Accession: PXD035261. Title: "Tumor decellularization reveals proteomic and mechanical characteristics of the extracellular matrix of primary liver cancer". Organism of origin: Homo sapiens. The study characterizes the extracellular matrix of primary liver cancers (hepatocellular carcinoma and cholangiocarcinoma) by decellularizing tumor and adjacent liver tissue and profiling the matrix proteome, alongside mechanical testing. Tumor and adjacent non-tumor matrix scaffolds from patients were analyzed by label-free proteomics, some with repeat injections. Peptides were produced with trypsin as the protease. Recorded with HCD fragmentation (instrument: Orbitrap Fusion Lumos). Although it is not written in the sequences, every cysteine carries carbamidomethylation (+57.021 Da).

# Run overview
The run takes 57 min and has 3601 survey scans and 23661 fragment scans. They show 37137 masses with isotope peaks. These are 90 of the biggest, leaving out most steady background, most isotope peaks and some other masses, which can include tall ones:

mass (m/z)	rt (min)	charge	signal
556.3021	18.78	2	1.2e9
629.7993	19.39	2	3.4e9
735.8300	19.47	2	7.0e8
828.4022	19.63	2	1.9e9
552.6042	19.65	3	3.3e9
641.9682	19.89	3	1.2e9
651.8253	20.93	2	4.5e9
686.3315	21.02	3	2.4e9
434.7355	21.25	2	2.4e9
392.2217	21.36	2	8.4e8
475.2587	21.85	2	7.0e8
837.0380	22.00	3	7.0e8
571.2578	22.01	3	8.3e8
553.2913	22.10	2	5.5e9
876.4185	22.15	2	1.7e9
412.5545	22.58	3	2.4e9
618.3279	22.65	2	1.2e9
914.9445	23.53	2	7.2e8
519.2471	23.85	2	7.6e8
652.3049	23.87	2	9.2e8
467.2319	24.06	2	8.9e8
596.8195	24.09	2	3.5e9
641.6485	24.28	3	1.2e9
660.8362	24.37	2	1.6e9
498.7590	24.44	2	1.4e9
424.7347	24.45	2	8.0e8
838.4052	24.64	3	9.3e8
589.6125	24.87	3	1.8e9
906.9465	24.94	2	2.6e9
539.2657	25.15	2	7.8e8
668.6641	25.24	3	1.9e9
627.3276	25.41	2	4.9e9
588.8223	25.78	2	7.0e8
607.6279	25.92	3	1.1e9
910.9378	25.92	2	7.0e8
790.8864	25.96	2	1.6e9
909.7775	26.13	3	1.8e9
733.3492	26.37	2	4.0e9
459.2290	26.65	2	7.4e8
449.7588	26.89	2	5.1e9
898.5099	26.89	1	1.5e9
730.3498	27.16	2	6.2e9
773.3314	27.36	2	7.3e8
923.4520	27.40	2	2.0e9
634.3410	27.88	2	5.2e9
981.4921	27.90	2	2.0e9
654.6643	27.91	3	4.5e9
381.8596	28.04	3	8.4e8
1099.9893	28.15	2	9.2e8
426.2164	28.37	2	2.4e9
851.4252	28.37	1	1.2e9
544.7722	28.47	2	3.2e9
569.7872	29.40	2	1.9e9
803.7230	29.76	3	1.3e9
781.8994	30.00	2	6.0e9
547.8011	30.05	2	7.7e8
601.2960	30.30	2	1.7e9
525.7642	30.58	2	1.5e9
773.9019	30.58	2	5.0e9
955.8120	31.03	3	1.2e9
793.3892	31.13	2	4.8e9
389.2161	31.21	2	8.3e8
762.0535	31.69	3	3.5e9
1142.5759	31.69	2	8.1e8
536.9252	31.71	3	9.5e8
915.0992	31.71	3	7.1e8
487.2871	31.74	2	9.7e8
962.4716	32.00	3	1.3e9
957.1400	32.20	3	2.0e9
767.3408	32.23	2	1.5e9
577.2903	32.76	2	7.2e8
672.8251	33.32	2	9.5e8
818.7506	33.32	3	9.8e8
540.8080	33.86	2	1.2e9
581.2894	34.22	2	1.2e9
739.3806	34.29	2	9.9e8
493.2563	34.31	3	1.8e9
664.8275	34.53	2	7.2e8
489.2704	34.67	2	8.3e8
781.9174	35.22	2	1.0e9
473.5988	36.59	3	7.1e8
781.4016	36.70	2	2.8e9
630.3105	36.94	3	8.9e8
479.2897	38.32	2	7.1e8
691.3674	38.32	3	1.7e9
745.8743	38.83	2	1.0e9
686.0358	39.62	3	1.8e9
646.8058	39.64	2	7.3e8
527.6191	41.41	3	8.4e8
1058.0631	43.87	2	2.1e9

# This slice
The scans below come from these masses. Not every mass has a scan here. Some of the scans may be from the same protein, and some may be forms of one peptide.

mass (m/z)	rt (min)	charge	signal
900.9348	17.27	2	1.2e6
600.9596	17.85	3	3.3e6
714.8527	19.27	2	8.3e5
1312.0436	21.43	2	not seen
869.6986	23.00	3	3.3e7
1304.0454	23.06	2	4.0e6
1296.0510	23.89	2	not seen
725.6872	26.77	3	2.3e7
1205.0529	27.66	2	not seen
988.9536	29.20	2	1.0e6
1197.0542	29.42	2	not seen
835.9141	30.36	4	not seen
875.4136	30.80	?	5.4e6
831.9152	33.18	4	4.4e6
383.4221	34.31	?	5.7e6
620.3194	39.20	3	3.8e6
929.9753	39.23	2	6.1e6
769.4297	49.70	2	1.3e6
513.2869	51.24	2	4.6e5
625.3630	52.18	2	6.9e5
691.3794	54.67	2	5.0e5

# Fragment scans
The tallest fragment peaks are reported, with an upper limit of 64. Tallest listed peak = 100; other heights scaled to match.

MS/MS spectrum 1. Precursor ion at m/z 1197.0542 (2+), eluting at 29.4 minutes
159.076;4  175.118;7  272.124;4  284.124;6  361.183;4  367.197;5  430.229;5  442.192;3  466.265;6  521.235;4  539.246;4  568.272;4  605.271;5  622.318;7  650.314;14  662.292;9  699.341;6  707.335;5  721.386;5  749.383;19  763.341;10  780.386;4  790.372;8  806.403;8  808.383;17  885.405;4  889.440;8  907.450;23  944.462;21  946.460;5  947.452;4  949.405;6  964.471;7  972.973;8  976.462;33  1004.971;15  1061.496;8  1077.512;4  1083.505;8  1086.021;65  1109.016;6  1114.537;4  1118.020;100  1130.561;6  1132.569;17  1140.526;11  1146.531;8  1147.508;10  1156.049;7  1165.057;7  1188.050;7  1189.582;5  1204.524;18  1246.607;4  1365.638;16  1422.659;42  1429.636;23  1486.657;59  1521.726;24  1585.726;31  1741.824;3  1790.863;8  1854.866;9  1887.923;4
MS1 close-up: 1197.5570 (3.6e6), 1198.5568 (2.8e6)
Fragment matches: y1+ +R 175.118; y3+ +GE 361.183; y5+ +PM(ox) 605.271; y6+ +G 662.292; y7+ +T 763.341; y9+ +GE 949.405; y11+ +PT 1147.508; y12+ +G 1204.524; y14+ +PQ 1429.636; y15+ +G 1486.657; y16+ +V 1585.726; y18+ +GV 1741.824; y19+ +P(ox) 1854.866; y20++ +P 976.462; y21++ +G 1004.971; y22++ +P(ox) 1061.496; y23++ +P(ox) 1118.020; y24++ +G 1146.531; b2+ +TG 159.076; b3+ +P(ox) 272.124; b5+ +P(ox)G 442.192; b6+ +P 539.246; b9+ +P(ox)GV 808.383; b10+ +V 907.450; b11+ +G 964.471; b13+ +PQ 1189.582; b14+ +G 1246.607; y7-CH4SO+ 699.341; y9-CH4SO+ 885.405; y11-CH4SO+ 1083.505; y12-CH4SO+ 1140.526; y14-CH4SO+ 1365.638; y15-CH4SO+ 1422.659; y16-CH4SO+ 1521.726; y19-CH4SO+ 1790.863; y20-CH4SO+ 1887.923; y20-CH4SO++ 944.462; y21-CH4SO++ 972.973; y23-CH4SO++ 1086.021; y23-H2O++ 1109.016; y24-CH4SO++ 1114.537; b6-H2O+ 521.235; b9-H2O+ 790.372; b10-H2O+ 889.440; b11-H2O+ 946.460; a9+ 780.386; parent-CH4SO++ 1165.057; parent-H2O++ 1188.050; internal GP(ox)P(ox) 284.124; internal PP(ox)GV 367.197; internal PP(ox)GVV 466.265
Proposed sequence: TGP(ox)P(ox)GPP(ox)GVVGPQGPTGETGPM(ox)GER
Posterior probability: 0.50
Other possibilities: TGP(ox)P(ox)GPP(ox)GVVGPQGPTGETGP(ox)MGER 0.20
Localization is not certain.

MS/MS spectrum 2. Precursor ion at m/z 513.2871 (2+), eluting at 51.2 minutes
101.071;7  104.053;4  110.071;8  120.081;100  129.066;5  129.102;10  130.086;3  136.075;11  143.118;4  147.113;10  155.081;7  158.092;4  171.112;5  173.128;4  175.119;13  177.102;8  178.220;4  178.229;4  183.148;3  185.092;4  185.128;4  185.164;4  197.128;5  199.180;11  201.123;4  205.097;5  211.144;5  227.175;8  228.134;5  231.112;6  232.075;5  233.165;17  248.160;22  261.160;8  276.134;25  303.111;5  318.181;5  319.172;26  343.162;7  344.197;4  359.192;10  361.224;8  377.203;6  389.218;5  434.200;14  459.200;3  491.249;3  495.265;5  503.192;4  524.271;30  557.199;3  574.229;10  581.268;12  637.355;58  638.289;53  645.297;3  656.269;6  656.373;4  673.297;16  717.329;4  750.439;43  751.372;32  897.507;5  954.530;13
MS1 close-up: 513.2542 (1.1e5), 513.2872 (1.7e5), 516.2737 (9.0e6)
Fragment matches: y1+ +K 147.113; y2+ +T 248.160; y3+ +E 377.203; y4+ +F 524.271; y5+ +L 637.355; y6+ +L 750.439; y7+ +F 897.507; y8+ +G 954.530; b2+ +AG 129.066; b3+ +F 276.134; b4+ +L 389.218; y1-H2O+ 129.102; y1-NH3+ 130.086; y3-H2O+ 359.192; a2+ 101.071; a4+ 361.224; internal GF-CO 177.102; internal LL-CO 199.180; internal GF 205.097; internal LL 227.175; internal FL-CO 233.165; internal FL 261.160; internal GFL 318.181; internal LFET 491.249; imm(F) 120.081
Proposed sequence: AGFLLFETK
Posterior probability: 0.99
Other possibilities: nothing close

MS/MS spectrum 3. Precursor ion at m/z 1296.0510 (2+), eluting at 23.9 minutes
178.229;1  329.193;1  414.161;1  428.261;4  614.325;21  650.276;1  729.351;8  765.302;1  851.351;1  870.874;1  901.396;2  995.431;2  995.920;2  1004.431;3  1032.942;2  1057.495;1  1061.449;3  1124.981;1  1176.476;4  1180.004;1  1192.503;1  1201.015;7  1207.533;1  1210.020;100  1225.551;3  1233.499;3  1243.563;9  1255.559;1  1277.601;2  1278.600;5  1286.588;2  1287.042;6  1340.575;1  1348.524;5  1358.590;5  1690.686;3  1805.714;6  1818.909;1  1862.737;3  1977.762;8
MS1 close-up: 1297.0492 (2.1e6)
Fragment matches: y3+ +GPR 329.193; y4+ +V 428.261; y6+ +GE 614.325; y7+ +D 729.351; y9+ +GD 901.396; y10+ +R 1057.495; y12+ +GE 1243.563; y13+ +D 1358.590; y17++ 870.874; y20++ +PP(ox)G 1004.431; y21++ +G 1032.942; y23++ +PS 1124.981; y25++ +P(ox)G 1210.020; b10+ 851.351; b12+ +PP(ox) 1061.449; b14+ +GD 1233.499; b15+ +D 1348.524; b18+ +GER 1690.686; b20+ +GD 1862.737; b21+ +D 1977.762; y12-H2O+ 1225.551; y13-H2O+ 1340.575; y20-H2O++ 995.431; y20-NH3++ 995.920; y25-H2O++ 1201.015; parent-H2O++ 1287.042
Proposed sequence: GDP(ox)GPSGPP(ox)GPP(ox)GDDGERGDDGEVGPR
Posterior probability: 0.35
Other possibilities: nothing close

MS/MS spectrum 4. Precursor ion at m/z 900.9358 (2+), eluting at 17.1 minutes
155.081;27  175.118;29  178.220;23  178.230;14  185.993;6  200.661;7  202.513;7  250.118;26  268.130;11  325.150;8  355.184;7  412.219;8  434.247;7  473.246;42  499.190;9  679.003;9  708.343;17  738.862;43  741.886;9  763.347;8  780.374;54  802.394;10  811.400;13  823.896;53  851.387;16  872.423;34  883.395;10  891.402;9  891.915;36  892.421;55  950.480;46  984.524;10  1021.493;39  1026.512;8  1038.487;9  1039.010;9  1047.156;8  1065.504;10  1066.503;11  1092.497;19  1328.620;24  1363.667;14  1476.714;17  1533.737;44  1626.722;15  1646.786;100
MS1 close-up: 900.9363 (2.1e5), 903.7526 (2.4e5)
Fragment matches: y1+ +R 175.118; y4+ +P(ox)GQ 473.246; y7+ +P(ox)GH 780.374; y9+ +GL 950.480; y10+ +D 1065.504; y13+ +P(ox)GK 1363.667; y14+ +P(ox) 1476.714; y14++ 738.862; y15+ +G 1533.737; y16+ +P(ox) 1646.786; y16++ 823.896; y17++ +P 872.423; b2+ +GP 155.081; b3+ +P(ox) 268.130; b4+ +G 325.150; b9+ 851.387; b11+ +GL 1021.493; b14+ +P(ox)GH 1328.620; y7-NH3+ 763.347; b3-H2O+ 250.118; parent-NH3++ 892.421; internal P(ox)P(ox)GK 412.219; y10+ isotope 1066.503
Proposed sequence: GPP(ox)GP(ox)P(ox)GKDGLP(ox)GHP(ox)GQR
Posterior probability: 0.75
Other possibilities: nothing close

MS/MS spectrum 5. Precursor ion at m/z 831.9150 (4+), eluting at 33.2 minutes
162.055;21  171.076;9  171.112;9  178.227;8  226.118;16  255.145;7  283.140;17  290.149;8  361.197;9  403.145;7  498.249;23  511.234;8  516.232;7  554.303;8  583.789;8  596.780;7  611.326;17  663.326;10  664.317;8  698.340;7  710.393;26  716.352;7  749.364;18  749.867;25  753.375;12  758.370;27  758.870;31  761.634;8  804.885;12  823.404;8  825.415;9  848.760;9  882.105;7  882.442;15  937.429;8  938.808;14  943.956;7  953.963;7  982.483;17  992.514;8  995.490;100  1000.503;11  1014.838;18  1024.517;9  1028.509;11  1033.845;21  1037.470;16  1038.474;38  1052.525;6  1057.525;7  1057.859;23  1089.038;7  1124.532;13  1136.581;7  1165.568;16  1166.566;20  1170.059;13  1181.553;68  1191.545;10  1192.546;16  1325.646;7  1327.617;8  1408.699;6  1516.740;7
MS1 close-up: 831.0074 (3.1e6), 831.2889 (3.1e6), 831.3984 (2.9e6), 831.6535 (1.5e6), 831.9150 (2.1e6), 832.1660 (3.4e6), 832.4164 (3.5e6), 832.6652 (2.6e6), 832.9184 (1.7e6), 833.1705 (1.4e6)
Fragment matches: y5+ 554.303; y6+ +G 611.326; y7+ +V 710.393; y8+ +D 825.415; y9+ +G 882.442; y11+ +EP(ox) 1124.532; y12+ +G 1181.553; y20++ 953.963; y21++ +G 982.483; y28+++ 882.105; y30+++ +GL 938.808; y32+++ +PM 1014.838; y33+++ +G 1033.845; y34+++ +A 1057.525; b3+ +GPA 226.118; b4+ +G 283.140; b6+ +PM 511.234; b13+ 1165.568; y2-NH3+ 255.145; b8-H2O+ 663.326; internal P(ox)G 171.076; internal GL 171.112; y34+++ isotope 1057.859; b13+ isotope 1166.566
Proposed sequence: GPAGPMGLTGRP(ox)GPVGP(ox)P(ox)GSGGLKGEP(ox)GDVGPQGPR
Posterior probability: 0.35
Other possibilities: nothing close

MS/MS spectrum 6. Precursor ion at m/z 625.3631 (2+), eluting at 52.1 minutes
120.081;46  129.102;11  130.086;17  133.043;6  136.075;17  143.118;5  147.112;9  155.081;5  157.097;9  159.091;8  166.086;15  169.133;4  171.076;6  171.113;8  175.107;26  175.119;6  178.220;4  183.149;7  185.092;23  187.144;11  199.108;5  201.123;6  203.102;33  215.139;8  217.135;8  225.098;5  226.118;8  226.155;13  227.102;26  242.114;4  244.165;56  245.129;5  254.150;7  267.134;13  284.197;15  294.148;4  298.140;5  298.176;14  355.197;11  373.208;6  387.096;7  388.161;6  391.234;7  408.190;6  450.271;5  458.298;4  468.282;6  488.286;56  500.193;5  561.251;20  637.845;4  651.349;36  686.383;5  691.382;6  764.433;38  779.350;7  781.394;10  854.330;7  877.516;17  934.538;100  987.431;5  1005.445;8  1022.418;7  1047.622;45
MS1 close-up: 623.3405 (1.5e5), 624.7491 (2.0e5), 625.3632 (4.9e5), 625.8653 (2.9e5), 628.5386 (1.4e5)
Fragment matches: y1+ +K 147.112; y2+ +P 244.165; y3+ +F 391.234; y4+ +P 488.286; y5+ +Y 651.349; y6+ +L 764.433; y7+ +L 877.516; y8+ +G 934.538; y9+ +I 1047.622; b2+ +TT 203.102; b4+ +IG 373.208; y1-H2O+ 129.102; y1-NH3+ 130.086; y2-H2O+ 226.155; b2-H2O+ 185.092; b3-H2O+ 298.176; b4-H2O+ 355.197; b5-H2O+ 468.282; a2+ 175.107; internal IG-CO 143.118; internal IG 171.113; internal TI-CO 187.144; internal TI 215.139; internal PF-CO 217.135; internal PF 245.129; internal IGL 284.197; internal YPF 408.190; imm(F) 120.081; imm(Y) 136.075
Proposed sequence: TTIGLLYPFPK
Posterior probability: 0.99
Other possibilities: nothing close

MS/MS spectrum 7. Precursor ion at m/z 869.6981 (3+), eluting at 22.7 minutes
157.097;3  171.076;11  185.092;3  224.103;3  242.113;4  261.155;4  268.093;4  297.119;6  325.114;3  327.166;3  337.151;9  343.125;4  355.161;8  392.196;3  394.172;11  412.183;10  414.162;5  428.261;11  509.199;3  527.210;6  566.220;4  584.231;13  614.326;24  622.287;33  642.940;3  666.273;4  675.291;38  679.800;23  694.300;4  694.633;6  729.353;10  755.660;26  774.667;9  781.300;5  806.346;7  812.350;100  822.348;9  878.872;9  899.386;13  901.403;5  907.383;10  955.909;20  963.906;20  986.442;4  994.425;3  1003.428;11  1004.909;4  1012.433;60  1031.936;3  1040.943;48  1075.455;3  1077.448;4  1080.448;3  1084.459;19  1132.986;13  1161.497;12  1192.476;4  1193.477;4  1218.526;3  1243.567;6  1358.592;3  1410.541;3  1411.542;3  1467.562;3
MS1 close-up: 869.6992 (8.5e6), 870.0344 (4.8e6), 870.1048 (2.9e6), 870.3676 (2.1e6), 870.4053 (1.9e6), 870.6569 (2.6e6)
Fragment matches: y4+ 428.261; y6+ +GE 614.326; y7+ +D 729.353; y9+ +GD 901.403; y12+ +GER 1243.567; y12++ 622.287; y13+ +D 1358.592; y13++ 679.800; y16++ +P(ox)GD 822.348; y17++ +P(ox) 878.872; y18++ +G 907.383; y19++ +P(ox) 963.906; y20++ +P 1012.433; y21++ +G 1040.943; y22++ +S 1084.459; y23++ +P 1132.986; y24++ +G 1161.497; y24+++ 774.667; y25+++ +P(ox) 812.350; b4+ 343.125; b6+ +PS 527.210; b7+ +G 584.231; b12+ 1077.448; y20-H2O++ 1003.428; y21-H2O++ 1031.936; y22-H2O++ 1075.455; b3-H2O+ 268.093; b4-H2O+ 325.114; b6-H2O+ 509.199; b7-H2O+ 566.220; internal VG 157.097; internal P(ox)G 171.076; internal PS 185.092; internal GPS-H2O 224.103; internal GPS 242.113; internal P(ox)GPS 355.161; internal P(ox)GPSG 412.183
Proposed sequence: GDP(ox)GPSGPP(ox)GP(ox)P(ox)GDDGERGDDGEVGPR
Posterior probability: 0.65
Other possibilities: nothing close

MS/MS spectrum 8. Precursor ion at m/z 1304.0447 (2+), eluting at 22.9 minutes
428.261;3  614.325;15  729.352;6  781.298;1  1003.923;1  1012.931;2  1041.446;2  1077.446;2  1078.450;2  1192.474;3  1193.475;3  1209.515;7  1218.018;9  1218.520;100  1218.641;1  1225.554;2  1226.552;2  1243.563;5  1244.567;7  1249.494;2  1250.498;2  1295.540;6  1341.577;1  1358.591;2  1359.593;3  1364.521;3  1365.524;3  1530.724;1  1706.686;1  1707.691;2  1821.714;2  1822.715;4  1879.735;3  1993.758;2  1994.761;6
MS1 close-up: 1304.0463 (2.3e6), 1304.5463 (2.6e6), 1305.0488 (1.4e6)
Fragment matches: y4+ 428.261; y6+ +GE 614.325; y7+ +D 729.352; y12+ 1243.563; y13+ +D 1358.591; y25++ 1218.018; b12+ 1077.446; b14+ +GD 1249.494; b15+ +D 1364.521; b18+ +GER 1706.686; b21+ +GDD 1993.758; y12-H2O+ 1225.554; y25-NH3++ 1209.515; parent-NH3++ 1295.540; b12+ isotope 1078.450; y12-H2O+ isotope 1226.552; y12+ isotope 1244.567; b14+ isotope 1250.498; y13+ isotope 1359.593; b15+ isotope 1365.524; b18+ isotope 1707.691
Proposed sequence: GDP(ox)GP(ox)SGPP(ox)GPP(ox)GDDGERGDDGEVGPR
Posterior probability: 0.10
Other possibilities: GDP(ox)GPSGP(ox)P(ox)GPP(ox)GDDGERGDDGEVGPR 0.10; GDP(ox)GPSGPP(ox)GP(ox)P(ox)GDDGERGDDGEVGPR 0.10
Localization is not certain.

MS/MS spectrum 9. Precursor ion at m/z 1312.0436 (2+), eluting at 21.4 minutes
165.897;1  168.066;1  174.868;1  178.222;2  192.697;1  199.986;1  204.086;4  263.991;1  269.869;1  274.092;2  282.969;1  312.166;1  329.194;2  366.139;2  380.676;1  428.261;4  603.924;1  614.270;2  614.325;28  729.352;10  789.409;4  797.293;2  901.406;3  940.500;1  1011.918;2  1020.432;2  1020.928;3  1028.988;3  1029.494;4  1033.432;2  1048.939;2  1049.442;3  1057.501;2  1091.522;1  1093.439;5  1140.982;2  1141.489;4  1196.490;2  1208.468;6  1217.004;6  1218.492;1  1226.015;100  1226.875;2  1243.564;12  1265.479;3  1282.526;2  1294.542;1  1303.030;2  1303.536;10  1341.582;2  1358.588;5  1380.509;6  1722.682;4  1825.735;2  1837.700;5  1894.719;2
Fragment matches: y3+ +GPR 329.194; y4+ +V 428.261; y6+ +GE 614.325; y7+ +D 729.352; y9+ +GD 901.406; y10+ +R 1057.501; y12+ +GE 1243.564; y13+ +D 1358.588; y20++ 1020.432; y21++ +G 1048.939; y23++ +PS 1140.982; y25++ +P(ox)G 1226.015; b12+ 1093.439; b14+ +GD 1265.479; b15+ +D 1380.509; b18+ +GER 1722.682; b20+ +GD 1894.719; y3-NH3+ 312.166; y20-NH3++ 1011.918; y25-H2O++ 1217.004; parent-H2O++ 1303.030; parent-NH3++ 1303.536; y20++ isotope 1020.928; y21++ isotope 1049.442; y23++ isotope 1141.489
Proposed sequence: GDP(ox)GPSGP(ox)P(ox)GP(ox)P(ox)GDDGERGDDGEVGPR
Posterior probability: 0.40
Other possibilities: nothing close

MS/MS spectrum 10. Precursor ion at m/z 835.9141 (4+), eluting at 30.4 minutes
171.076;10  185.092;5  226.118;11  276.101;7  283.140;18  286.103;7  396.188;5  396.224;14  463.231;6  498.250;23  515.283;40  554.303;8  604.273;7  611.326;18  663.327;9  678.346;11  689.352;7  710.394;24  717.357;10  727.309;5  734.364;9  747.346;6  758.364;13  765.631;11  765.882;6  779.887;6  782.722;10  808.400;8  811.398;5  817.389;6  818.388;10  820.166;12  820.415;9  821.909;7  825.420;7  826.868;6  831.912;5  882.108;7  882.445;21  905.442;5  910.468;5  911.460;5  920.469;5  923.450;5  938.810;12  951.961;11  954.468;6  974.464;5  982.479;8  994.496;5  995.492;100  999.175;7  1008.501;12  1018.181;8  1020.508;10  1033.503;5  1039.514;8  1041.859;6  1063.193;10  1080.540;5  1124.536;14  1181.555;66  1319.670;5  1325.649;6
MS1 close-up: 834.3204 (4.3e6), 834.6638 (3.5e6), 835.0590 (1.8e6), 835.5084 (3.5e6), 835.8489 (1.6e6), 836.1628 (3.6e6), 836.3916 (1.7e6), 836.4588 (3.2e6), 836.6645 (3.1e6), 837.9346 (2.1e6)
Fragment matches: none made
Proposed sequence: not identified

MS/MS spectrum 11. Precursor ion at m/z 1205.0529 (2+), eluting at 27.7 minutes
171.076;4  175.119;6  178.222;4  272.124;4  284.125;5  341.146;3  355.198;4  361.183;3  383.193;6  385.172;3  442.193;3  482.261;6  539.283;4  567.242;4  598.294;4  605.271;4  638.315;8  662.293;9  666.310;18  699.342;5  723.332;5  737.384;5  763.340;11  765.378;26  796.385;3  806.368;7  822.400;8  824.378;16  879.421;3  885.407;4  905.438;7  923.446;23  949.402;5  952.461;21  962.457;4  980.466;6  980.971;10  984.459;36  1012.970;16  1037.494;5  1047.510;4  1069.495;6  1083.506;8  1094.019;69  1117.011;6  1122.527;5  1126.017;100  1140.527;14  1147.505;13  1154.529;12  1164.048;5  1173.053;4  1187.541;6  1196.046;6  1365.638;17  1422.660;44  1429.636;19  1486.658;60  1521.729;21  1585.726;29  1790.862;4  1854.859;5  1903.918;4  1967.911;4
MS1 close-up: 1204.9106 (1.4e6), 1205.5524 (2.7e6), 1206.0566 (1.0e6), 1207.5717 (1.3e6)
Fragment matches: y1+ +R 175.119; y3+ +GE 361.183; y5+ +PM(ox) 605.271; y6+ +G 662.293; y7+ +T 763.340; y9+ +GE 949.402; y11+ +PT 1147.505; y14+ +PQG 1429.636; y15+ +G 1486.658; y16+ +V 1585.726; y19+ +P(ox)GV 1854.859; y20+ +P(ox) 1967.911; y20++ 984.459; y21++ +G 1012.970; y22++ +P(ox) 1069.495; y23++ +P(ox) 1126.017; y24++ +G 1154.529; b3+ +TGP(ox) 272.124; b4+ +P(ox) 385.172; b5+ +G 442.193; b9+ 824.378; b10+ +V 923.446; b11+ +G 980.466; y6-CH4SO+ 598.294; y7-CH4SO+ 699.342; y9-CH4SO+ 885.407; y11-CH4SO+ 1083.506; y12-CH4SO+ 1140.527; y14-CH4SO+ 1365.638; y15-CH4SO+ 1422.660; y16-CH4SO+ 1521.729; y19-CH4SO+ 1790.862; y20-CH4SO+ 1903.918; y20-CH4SO++ 952.461; y21-CH4SO++ 980.971; y22-CH4SO++ 1037.494; y23-CH4SO++ 1094.019; y23-H2O++ 1117.011; y24-CH4SO++ 1122.527; b9-H2O+ 806.368; b10-H2O+ 905.438; b11-H2O+ 962.457; a9+ 796.385; parent-CH4SO++ 1173.053; parent-H2O++ 1196.046; internal GP(ox) 171.076; internal GP(ox)P(ox) 284.125; internal GP(ox)P(ox)G 341.146; internal P(ox)P(ox)GV 383.193; internal P(ox)P(ox)GVV 482.261; internal P(ox)P(ox)GVVG 539.283; internal P(ox)P(ox)GP(ox)P(ox)G 567.242
Proposed sequence: TGP(ox)P(ox)GP(ox)P(ox)GVVGPQGPTGETGPM(ox)GER
Posterior probability: 0.55
Other possibilities: TGP(ox)P(ox)GP(ox)P(ox)GVVGPQGPTGETGP(ox)MGER 0.20
Localization is not certain.

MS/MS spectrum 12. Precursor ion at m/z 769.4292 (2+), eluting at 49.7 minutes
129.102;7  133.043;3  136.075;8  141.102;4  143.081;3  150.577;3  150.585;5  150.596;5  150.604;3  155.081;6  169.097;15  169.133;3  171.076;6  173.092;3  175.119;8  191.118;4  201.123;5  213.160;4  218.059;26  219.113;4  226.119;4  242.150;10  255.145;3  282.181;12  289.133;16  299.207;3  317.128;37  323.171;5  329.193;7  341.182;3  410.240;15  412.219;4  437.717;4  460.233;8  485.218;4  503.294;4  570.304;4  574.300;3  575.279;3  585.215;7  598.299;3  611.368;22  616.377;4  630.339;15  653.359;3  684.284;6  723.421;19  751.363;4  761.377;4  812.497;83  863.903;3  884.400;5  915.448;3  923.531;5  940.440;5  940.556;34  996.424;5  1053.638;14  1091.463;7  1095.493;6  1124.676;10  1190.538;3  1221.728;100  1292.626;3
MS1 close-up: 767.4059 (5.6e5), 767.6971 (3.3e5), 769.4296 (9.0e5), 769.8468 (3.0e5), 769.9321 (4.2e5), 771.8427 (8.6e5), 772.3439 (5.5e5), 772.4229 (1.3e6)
Fragment matches: y1+ +R 175.119; y5+ 503.294; y6+ +L 616.377; y8+ +PV 812.497; y9+ +Q 940.556; y10+ +I 1053.638; y11+ +A 1124.676; y12+ +P 1221.728; y12++ 611.368; b2+ +CG 218.059; b3+ +V 317.128; b5+ +PA 485.218; b6+ +I 598.299; y9-NH3+ 923.531; a1+ 133.043; a3+ 289.133; a6+ 570.304; internal PA-CO 141.102; internal PA 169.097; internal LS 201.123; internal VL 213.160; internal QP 226.119; internal IQ 242.150; internal PAI 282.181; internal PAIQ 410.240
Proposed sequence: CGVPAIQPVLSGLAR
Posterior probability: 0.99
Other possibilities: nothing close

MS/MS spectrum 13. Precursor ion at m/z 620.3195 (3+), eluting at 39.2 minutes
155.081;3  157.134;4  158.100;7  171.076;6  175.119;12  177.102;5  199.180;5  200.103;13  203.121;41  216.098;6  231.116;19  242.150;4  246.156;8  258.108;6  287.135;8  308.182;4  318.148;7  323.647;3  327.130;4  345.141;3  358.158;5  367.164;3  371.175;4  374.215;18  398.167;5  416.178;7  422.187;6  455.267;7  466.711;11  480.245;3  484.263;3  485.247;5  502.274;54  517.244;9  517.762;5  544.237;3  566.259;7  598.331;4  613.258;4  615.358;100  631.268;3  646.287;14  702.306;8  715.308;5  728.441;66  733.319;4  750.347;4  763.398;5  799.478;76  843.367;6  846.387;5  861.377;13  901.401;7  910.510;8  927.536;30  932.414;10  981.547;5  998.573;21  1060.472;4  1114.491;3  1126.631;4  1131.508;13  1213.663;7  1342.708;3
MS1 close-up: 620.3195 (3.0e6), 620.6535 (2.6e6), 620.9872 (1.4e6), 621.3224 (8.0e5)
Fragment matches: y1+ +R 175.119; y2+ +A 246.156; y3+ +Q 374.215; y4+ +Q 502.274; y5+ +L 615.358; y5++ 308.182; y6+ +I 728.441; y7+ +A 799.478; y8+ +Q 927.536; y9+ +A 998.573; y10+ +Q 1126.631; y11+ +S 1213.663; y12+ +E 1342.708; b2+ +MV 231.116; b3+ +S 318.148; b5+ +AQ 517.244; b6+ +E 646.287; b7+ +S 733.319; b8+ +Q 861.377; b9+ +A 932.414; b10+ +Q 1060.472; b11+ +A 1131.508; y4-H2O+ 484.263; y4-NH3+ 485.247; y5-NH3+ 598.331; y8-NH3+ 910.510; y9-NH3+ 981.547; b4-H2O+ 371.175; b7-H2O+ 715.308; b8-H2O+ 843.367; b11-NH3+ 1114.491; a2+ 203.121; internal AQ 200.103; internal SQ 216.098; internal LQ 242.150; internal QE 258.108; internal SAQ 287.135; internal QES-H2O 327.130; internal QES 345.141; internal SAQE 416.178
Proposed sequence: MVSAQESQAQAILQQAR
Posterior probability: 0.99
Other possibilities: nothing close

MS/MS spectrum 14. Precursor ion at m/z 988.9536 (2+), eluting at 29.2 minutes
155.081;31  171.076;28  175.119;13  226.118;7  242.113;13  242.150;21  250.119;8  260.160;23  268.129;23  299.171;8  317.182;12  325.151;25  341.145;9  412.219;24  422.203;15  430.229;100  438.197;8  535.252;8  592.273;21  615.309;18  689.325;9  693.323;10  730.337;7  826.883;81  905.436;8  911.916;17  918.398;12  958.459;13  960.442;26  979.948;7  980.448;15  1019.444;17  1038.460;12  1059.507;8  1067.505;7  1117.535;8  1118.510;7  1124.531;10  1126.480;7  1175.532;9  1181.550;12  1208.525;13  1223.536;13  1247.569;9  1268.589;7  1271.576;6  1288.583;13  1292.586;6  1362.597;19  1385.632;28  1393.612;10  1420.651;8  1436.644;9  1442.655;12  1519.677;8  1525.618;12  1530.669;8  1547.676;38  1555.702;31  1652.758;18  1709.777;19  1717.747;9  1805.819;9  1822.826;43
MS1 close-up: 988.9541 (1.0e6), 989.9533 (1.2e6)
Fragment matches: y2+ +P(ox)K 260.160; y3+ +G 317.182; y4+ +P(ox) 430.229; y6+ +GQ 615.309; y7+ +D 730.337; y9+ +GM 918.398; y10+ +T 1019.444; y11+ +V 1118.510; y12+ +G 1175.532; y13+ +P(ox) 1288.583; y14+ +P 1385.632; y14++ 693.323; y15+ +G 1442.655; y16+ +P(ox) 1555.702; y17+ +P 1652.758; y17++ 826.883; y18+ +G 1709.777; y19+ +P(ox) 1822.826; y19++ 911.916; y20++ +P 960.442; b2+ +GP 155.081; b3+ +P(ox) 268.129; b4+ +G 325.151; b5+ +P 422.203; b6+ +P(ox) 535.252; b7+ +G 592.273; b8+ +P 689.325; b11+ +P(ox)GV 958.459; b12+ +T 1059.507; b14+ +GM 1247.569; b15+ +D 1362.597; b17+ +GQ 1547.676; b19+ +P(ox)G 1717.747; y2-H2O+ 242.150; y3-H2O+ 299.171; y4-H2O+ 412.219; b3-H2O+ 250.119; a17+ 1519.677; parent-H2O++ 979.948; parent-NH3++ 980.448; internal P(ox)G 171.076; internal QP(ox) 242.113; internal P(ox)GPP(ox)G 438.197
Proposed sequence: GPP(ox)GPP(ox)GPP(ox)GVTGMDGQP(ox)GP(ox)K
Posterior probability: 0.75
Other possibilities: nothing close

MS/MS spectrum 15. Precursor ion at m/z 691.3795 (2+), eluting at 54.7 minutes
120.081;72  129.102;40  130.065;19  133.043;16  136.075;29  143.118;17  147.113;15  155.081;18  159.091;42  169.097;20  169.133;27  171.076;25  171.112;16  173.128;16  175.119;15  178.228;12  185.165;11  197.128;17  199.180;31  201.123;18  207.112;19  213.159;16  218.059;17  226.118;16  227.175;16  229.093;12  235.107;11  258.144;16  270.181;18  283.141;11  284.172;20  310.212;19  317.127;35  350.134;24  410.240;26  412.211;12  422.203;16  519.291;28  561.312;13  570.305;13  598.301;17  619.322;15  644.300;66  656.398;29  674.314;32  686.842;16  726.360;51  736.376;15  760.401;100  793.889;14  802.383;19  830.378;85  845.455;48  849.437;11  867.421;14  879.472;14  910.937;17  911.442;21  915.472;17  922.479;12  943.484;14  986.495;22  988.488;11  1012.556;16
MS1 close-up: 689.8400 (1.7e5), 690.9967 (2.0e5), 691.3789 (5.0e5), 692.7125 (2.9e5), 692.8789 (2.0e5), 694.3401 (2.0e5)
Relative to scan 12, this peptide measures about 156.10 Da lighter. Shared peaks include that scan's b2+, b3+ and b6+. Shifted by that mass: that scan's y8+ to 656.398 (y7+ here).
Fragment matches: y7+ 656.398; b2+ +CG 218.059; b3+ +V 317.127; b6+ +PAI 598.301; b7+ +Q 726.360; b9+ +PV 922.479; a1+ 133.043; a6+ 570.305
Proposed sequence: CGVPAIQPVLSGLA
Posterior probability: 0.65
Other possibilities: nothing close

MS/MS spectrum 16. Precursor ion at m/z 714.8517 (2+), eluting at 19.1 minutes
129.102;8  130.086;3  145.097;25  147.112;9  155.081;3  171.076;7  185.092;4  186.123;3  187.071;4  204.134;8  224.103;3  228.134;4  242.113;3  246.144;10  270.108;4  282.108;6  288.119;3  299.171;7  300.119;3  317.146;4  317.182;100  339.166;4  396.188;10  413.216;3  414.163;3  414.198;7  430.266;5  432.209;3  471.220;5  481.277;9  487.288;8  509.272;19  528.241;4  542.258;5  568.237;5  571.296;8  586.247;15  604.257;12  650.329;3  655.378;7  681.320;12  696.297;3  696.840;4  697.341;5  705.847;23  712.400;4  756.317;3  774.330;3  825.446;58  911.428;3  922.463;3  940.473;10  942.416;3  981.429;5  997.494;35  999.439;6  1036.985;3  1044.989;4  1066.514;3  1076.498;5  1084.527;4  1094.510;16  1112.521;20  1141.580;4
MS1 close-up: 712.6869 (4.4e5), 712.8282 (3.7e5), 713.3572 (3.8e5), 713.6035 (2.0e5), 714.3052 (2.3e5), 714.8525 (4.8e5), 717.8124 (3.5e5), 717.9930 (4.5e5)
Fragment matches: none made
Proposed sequence: unknown

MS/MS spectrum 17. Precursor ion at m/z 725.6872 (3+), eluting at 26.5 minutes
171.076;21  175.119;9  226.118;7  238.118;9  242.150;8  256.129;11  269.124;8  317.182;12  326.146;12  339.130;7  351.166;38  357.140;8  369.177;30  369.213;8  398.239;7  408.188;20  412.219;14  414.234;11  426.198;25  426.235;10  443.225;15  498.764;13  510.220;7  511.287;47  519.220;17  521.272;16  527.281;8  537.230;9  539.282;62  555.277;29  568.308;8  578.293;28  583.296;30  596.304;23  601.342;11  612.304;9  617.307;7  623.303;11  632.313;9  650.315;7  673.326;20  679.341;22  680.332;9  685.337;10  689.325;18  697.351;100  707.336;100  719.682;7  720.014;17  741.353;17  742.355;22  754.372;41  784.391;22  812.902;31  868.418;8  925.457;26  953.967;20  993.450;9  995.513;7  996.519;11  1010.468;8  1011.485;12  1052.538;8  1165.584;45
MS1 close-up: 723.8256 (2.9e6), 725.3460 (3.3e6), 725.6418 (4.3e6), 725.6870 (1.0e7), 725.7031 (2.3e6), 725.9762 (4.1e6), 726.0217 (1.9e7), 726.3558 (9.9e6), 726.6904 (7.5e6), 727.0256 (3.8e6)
Fragment matches: y3+ +P(ox)GK 317.182; y4+ +P 414.234; y7+ +P(ox)P(ox)G 697.351; y8+ +G 754.372; y10+ +P(ox)K 995.513; y11+ +G 1052.538; y12+ +P(ox) 1165.584; y12++ 583.296; y14++ +GF 685.337; y16++ +PT 784.391; y17++ +G 812.902; y19++ +PQ 925.457; y20++ +G 953.967; b3+ +GPN 269.124; b4+ +G 326.146; b11+ 1010.468; y8-NH3++ 369.177; y18-NH3++ 868.418; b11-NH3+ 993.450; parent-H2O+++ 719.682; parent-NH3+++ 720.014; internal GPT-H2O 238.118; internal GPT 256.129; internal P(ox)GP(ox)K 412.219
Proposed sequence: GPNGPQGPTGFP(ox)GP(ox)KGP(ox)P(ox)GPP(ox)GK
Posterior probability: 0.60
Other possibilities: GPNGPQGPTGFP(ox)GP(ox)KGPP(ox)GP(ox)P(ox)GK 0.10
Localization is not certain.

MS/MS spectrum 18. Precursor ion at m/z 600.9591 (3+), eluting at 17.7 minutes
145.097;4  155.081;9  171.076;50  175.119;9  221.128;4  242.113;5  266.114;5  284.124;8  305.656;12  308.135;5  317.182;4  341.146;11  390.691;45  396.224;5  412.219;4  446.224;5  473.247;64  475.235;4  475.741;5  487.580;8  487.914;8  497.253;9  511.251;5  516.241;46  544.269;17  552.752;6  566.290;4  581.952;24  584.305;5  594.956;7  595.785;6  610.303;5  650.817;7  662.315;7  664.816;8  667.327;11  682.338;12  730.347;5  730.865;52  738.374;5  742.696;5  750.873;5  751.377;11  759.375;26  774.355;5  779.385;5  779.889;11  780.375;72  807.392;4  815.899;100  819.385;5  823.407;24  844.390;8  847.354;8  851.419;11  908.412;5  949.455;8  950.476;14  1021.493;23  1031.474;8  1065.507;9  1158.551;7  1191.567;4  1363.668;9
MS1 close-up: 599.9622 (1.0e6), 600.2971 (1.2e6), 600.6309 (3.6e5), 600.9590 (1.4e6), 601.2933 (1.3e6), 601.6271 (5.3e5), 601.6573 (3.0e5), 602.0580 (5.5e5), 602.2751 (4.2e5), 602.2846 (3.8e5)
Fragment matches: y1+ +R 175.119; y4+ +P(ox)GQ 473.247; y5+ +H 610.303; y5++ 305.656; y6+ +G 667.327; y7+ +P(ox) 780.375; y7++ 390.691; y9+ +GL 950.476; y9++ 475.741; y10+ +D 1065.507; y13+ +P(ox)GK 1363.668; y13++ 682.338; y14++ +P 730.865; y15++ +G 759.375; y16++ +P(ox) 815.899; y16+++ 544.269; y17+++ +P(ox) 581.952; b2+ +GP(ox) 171.076; b3+ +P(ox) 284.124; b4+ +G 341.146; b10+ 908.412; b11+ +L 1021.493; b11++ 511.251; b13+ +P(ox)G 1191.567; b14++ +H 664.816; y16-NH3++ 807.392; b3-H2O+ 266.114; parent-H2O+++ 594.956; internal GP 155.081; internal P(ox)GH 308.135; internal PP(ox)GK 396.224; internal P(ox)GPP(ox)GK 566.290; internal P(ox)GKDGL 584.305
Proposed sequence: GP(ox)P(ox)GPP(ox)GKDGLP(ox)GHP(ox)GQR
Posterior probability: 0.75
Other possibilities: nothing close

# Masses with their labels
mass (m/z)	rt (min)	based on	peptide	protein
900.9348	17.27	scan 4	GPP(ox)GP(ox)P(ox)GKDGLP(ox)GHP(ox)GQR (uncertain)	COL5A1 (or a close relative), if the peptide is right
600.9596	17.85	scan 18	GP(ox)P(ox)GPP(ox)GKDGLP(ox)GHP(ox)GQR (uncertain)	COL5A1 (or a close relative), if the peptide is right
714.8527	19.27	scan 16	unassigned	-
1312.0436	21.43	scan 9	GDP(ox)GPSGP(ox)P(ox)GP(ox)P(ox)GDDGERGDDGEVGPR (only a guess)	COL5A1, if the peptide is right
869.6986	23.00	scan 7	GDP(ox)GPSGPP(ox)GP(ox)P(ox)GDDGERGDDGEVGPR (uncertain)	COL5A1, if the peptide is right
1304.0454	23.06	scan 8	GDP(ox)GP(ox)SGPP(ox)GPP(ox)GDDGERGDDGEVGPR (only a guess)	COL5A1, if the peptide is right
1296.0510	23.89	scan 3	GDP(ox)GPSGPP(ox)GPP(ox)GDDGERGDDGEVGPR (only a guess)	COL5A1, if the peptide is right
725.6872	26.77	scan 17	GPNGPQGPTGFP(ox)GP(ox)KGP(ox)P(ox)GPP(ox)GK (uncertain)	COL5A1, if the peptide is right
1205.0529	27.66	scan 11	TGP(ox)P(ox)GP(ox)P(ox)GVVGPQGPTGETGPM(ox)GER (uncertain)	COL5A1, if the peptide is right
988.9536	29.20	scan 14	GPP(ox)GPP(ox)GPP(ox)GVTGMDGQP(ox)GP(ox)K (uncertain)	COL5A1, if the peptide is right
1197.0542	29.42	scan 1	TGP(ox)P(ox)GPP(ox)GVVGPQGPTGETGPM(ox)GER (uncertain)	COL5A1, if the peptide is right
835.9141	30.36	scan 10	unassigned	-
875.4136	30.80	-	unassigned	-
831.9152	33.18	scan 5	GPAGPMGLTGRP(ox)GPVGP(ox)P(ox)GSGGLKGEP(ox)GDVGPQGPR (only a guess)	COL5A1, if the peptide is right
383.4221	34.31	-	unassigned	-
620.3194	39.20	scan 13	MVSAQESQAQAILQQAR	COL5A1
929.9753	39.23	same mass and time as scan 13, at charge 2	MVSAQESQAQAILQQAR	COL5A1
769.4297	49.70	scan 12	CGVPAIQPVLSGLAR	Chymotrypsinogen B (P00767) of Bos taurus, a contaminant
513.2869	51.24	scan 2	AGFLLFETK	C1QTNF3
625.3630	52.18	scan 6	TTIGLLYPFPK	TNC
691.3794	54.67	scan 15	CGVPAIQPVLSGLA (uncertain)	Chymotrypsinogen B (P00767) of Bos taurus, a contaminant, if the peptide is right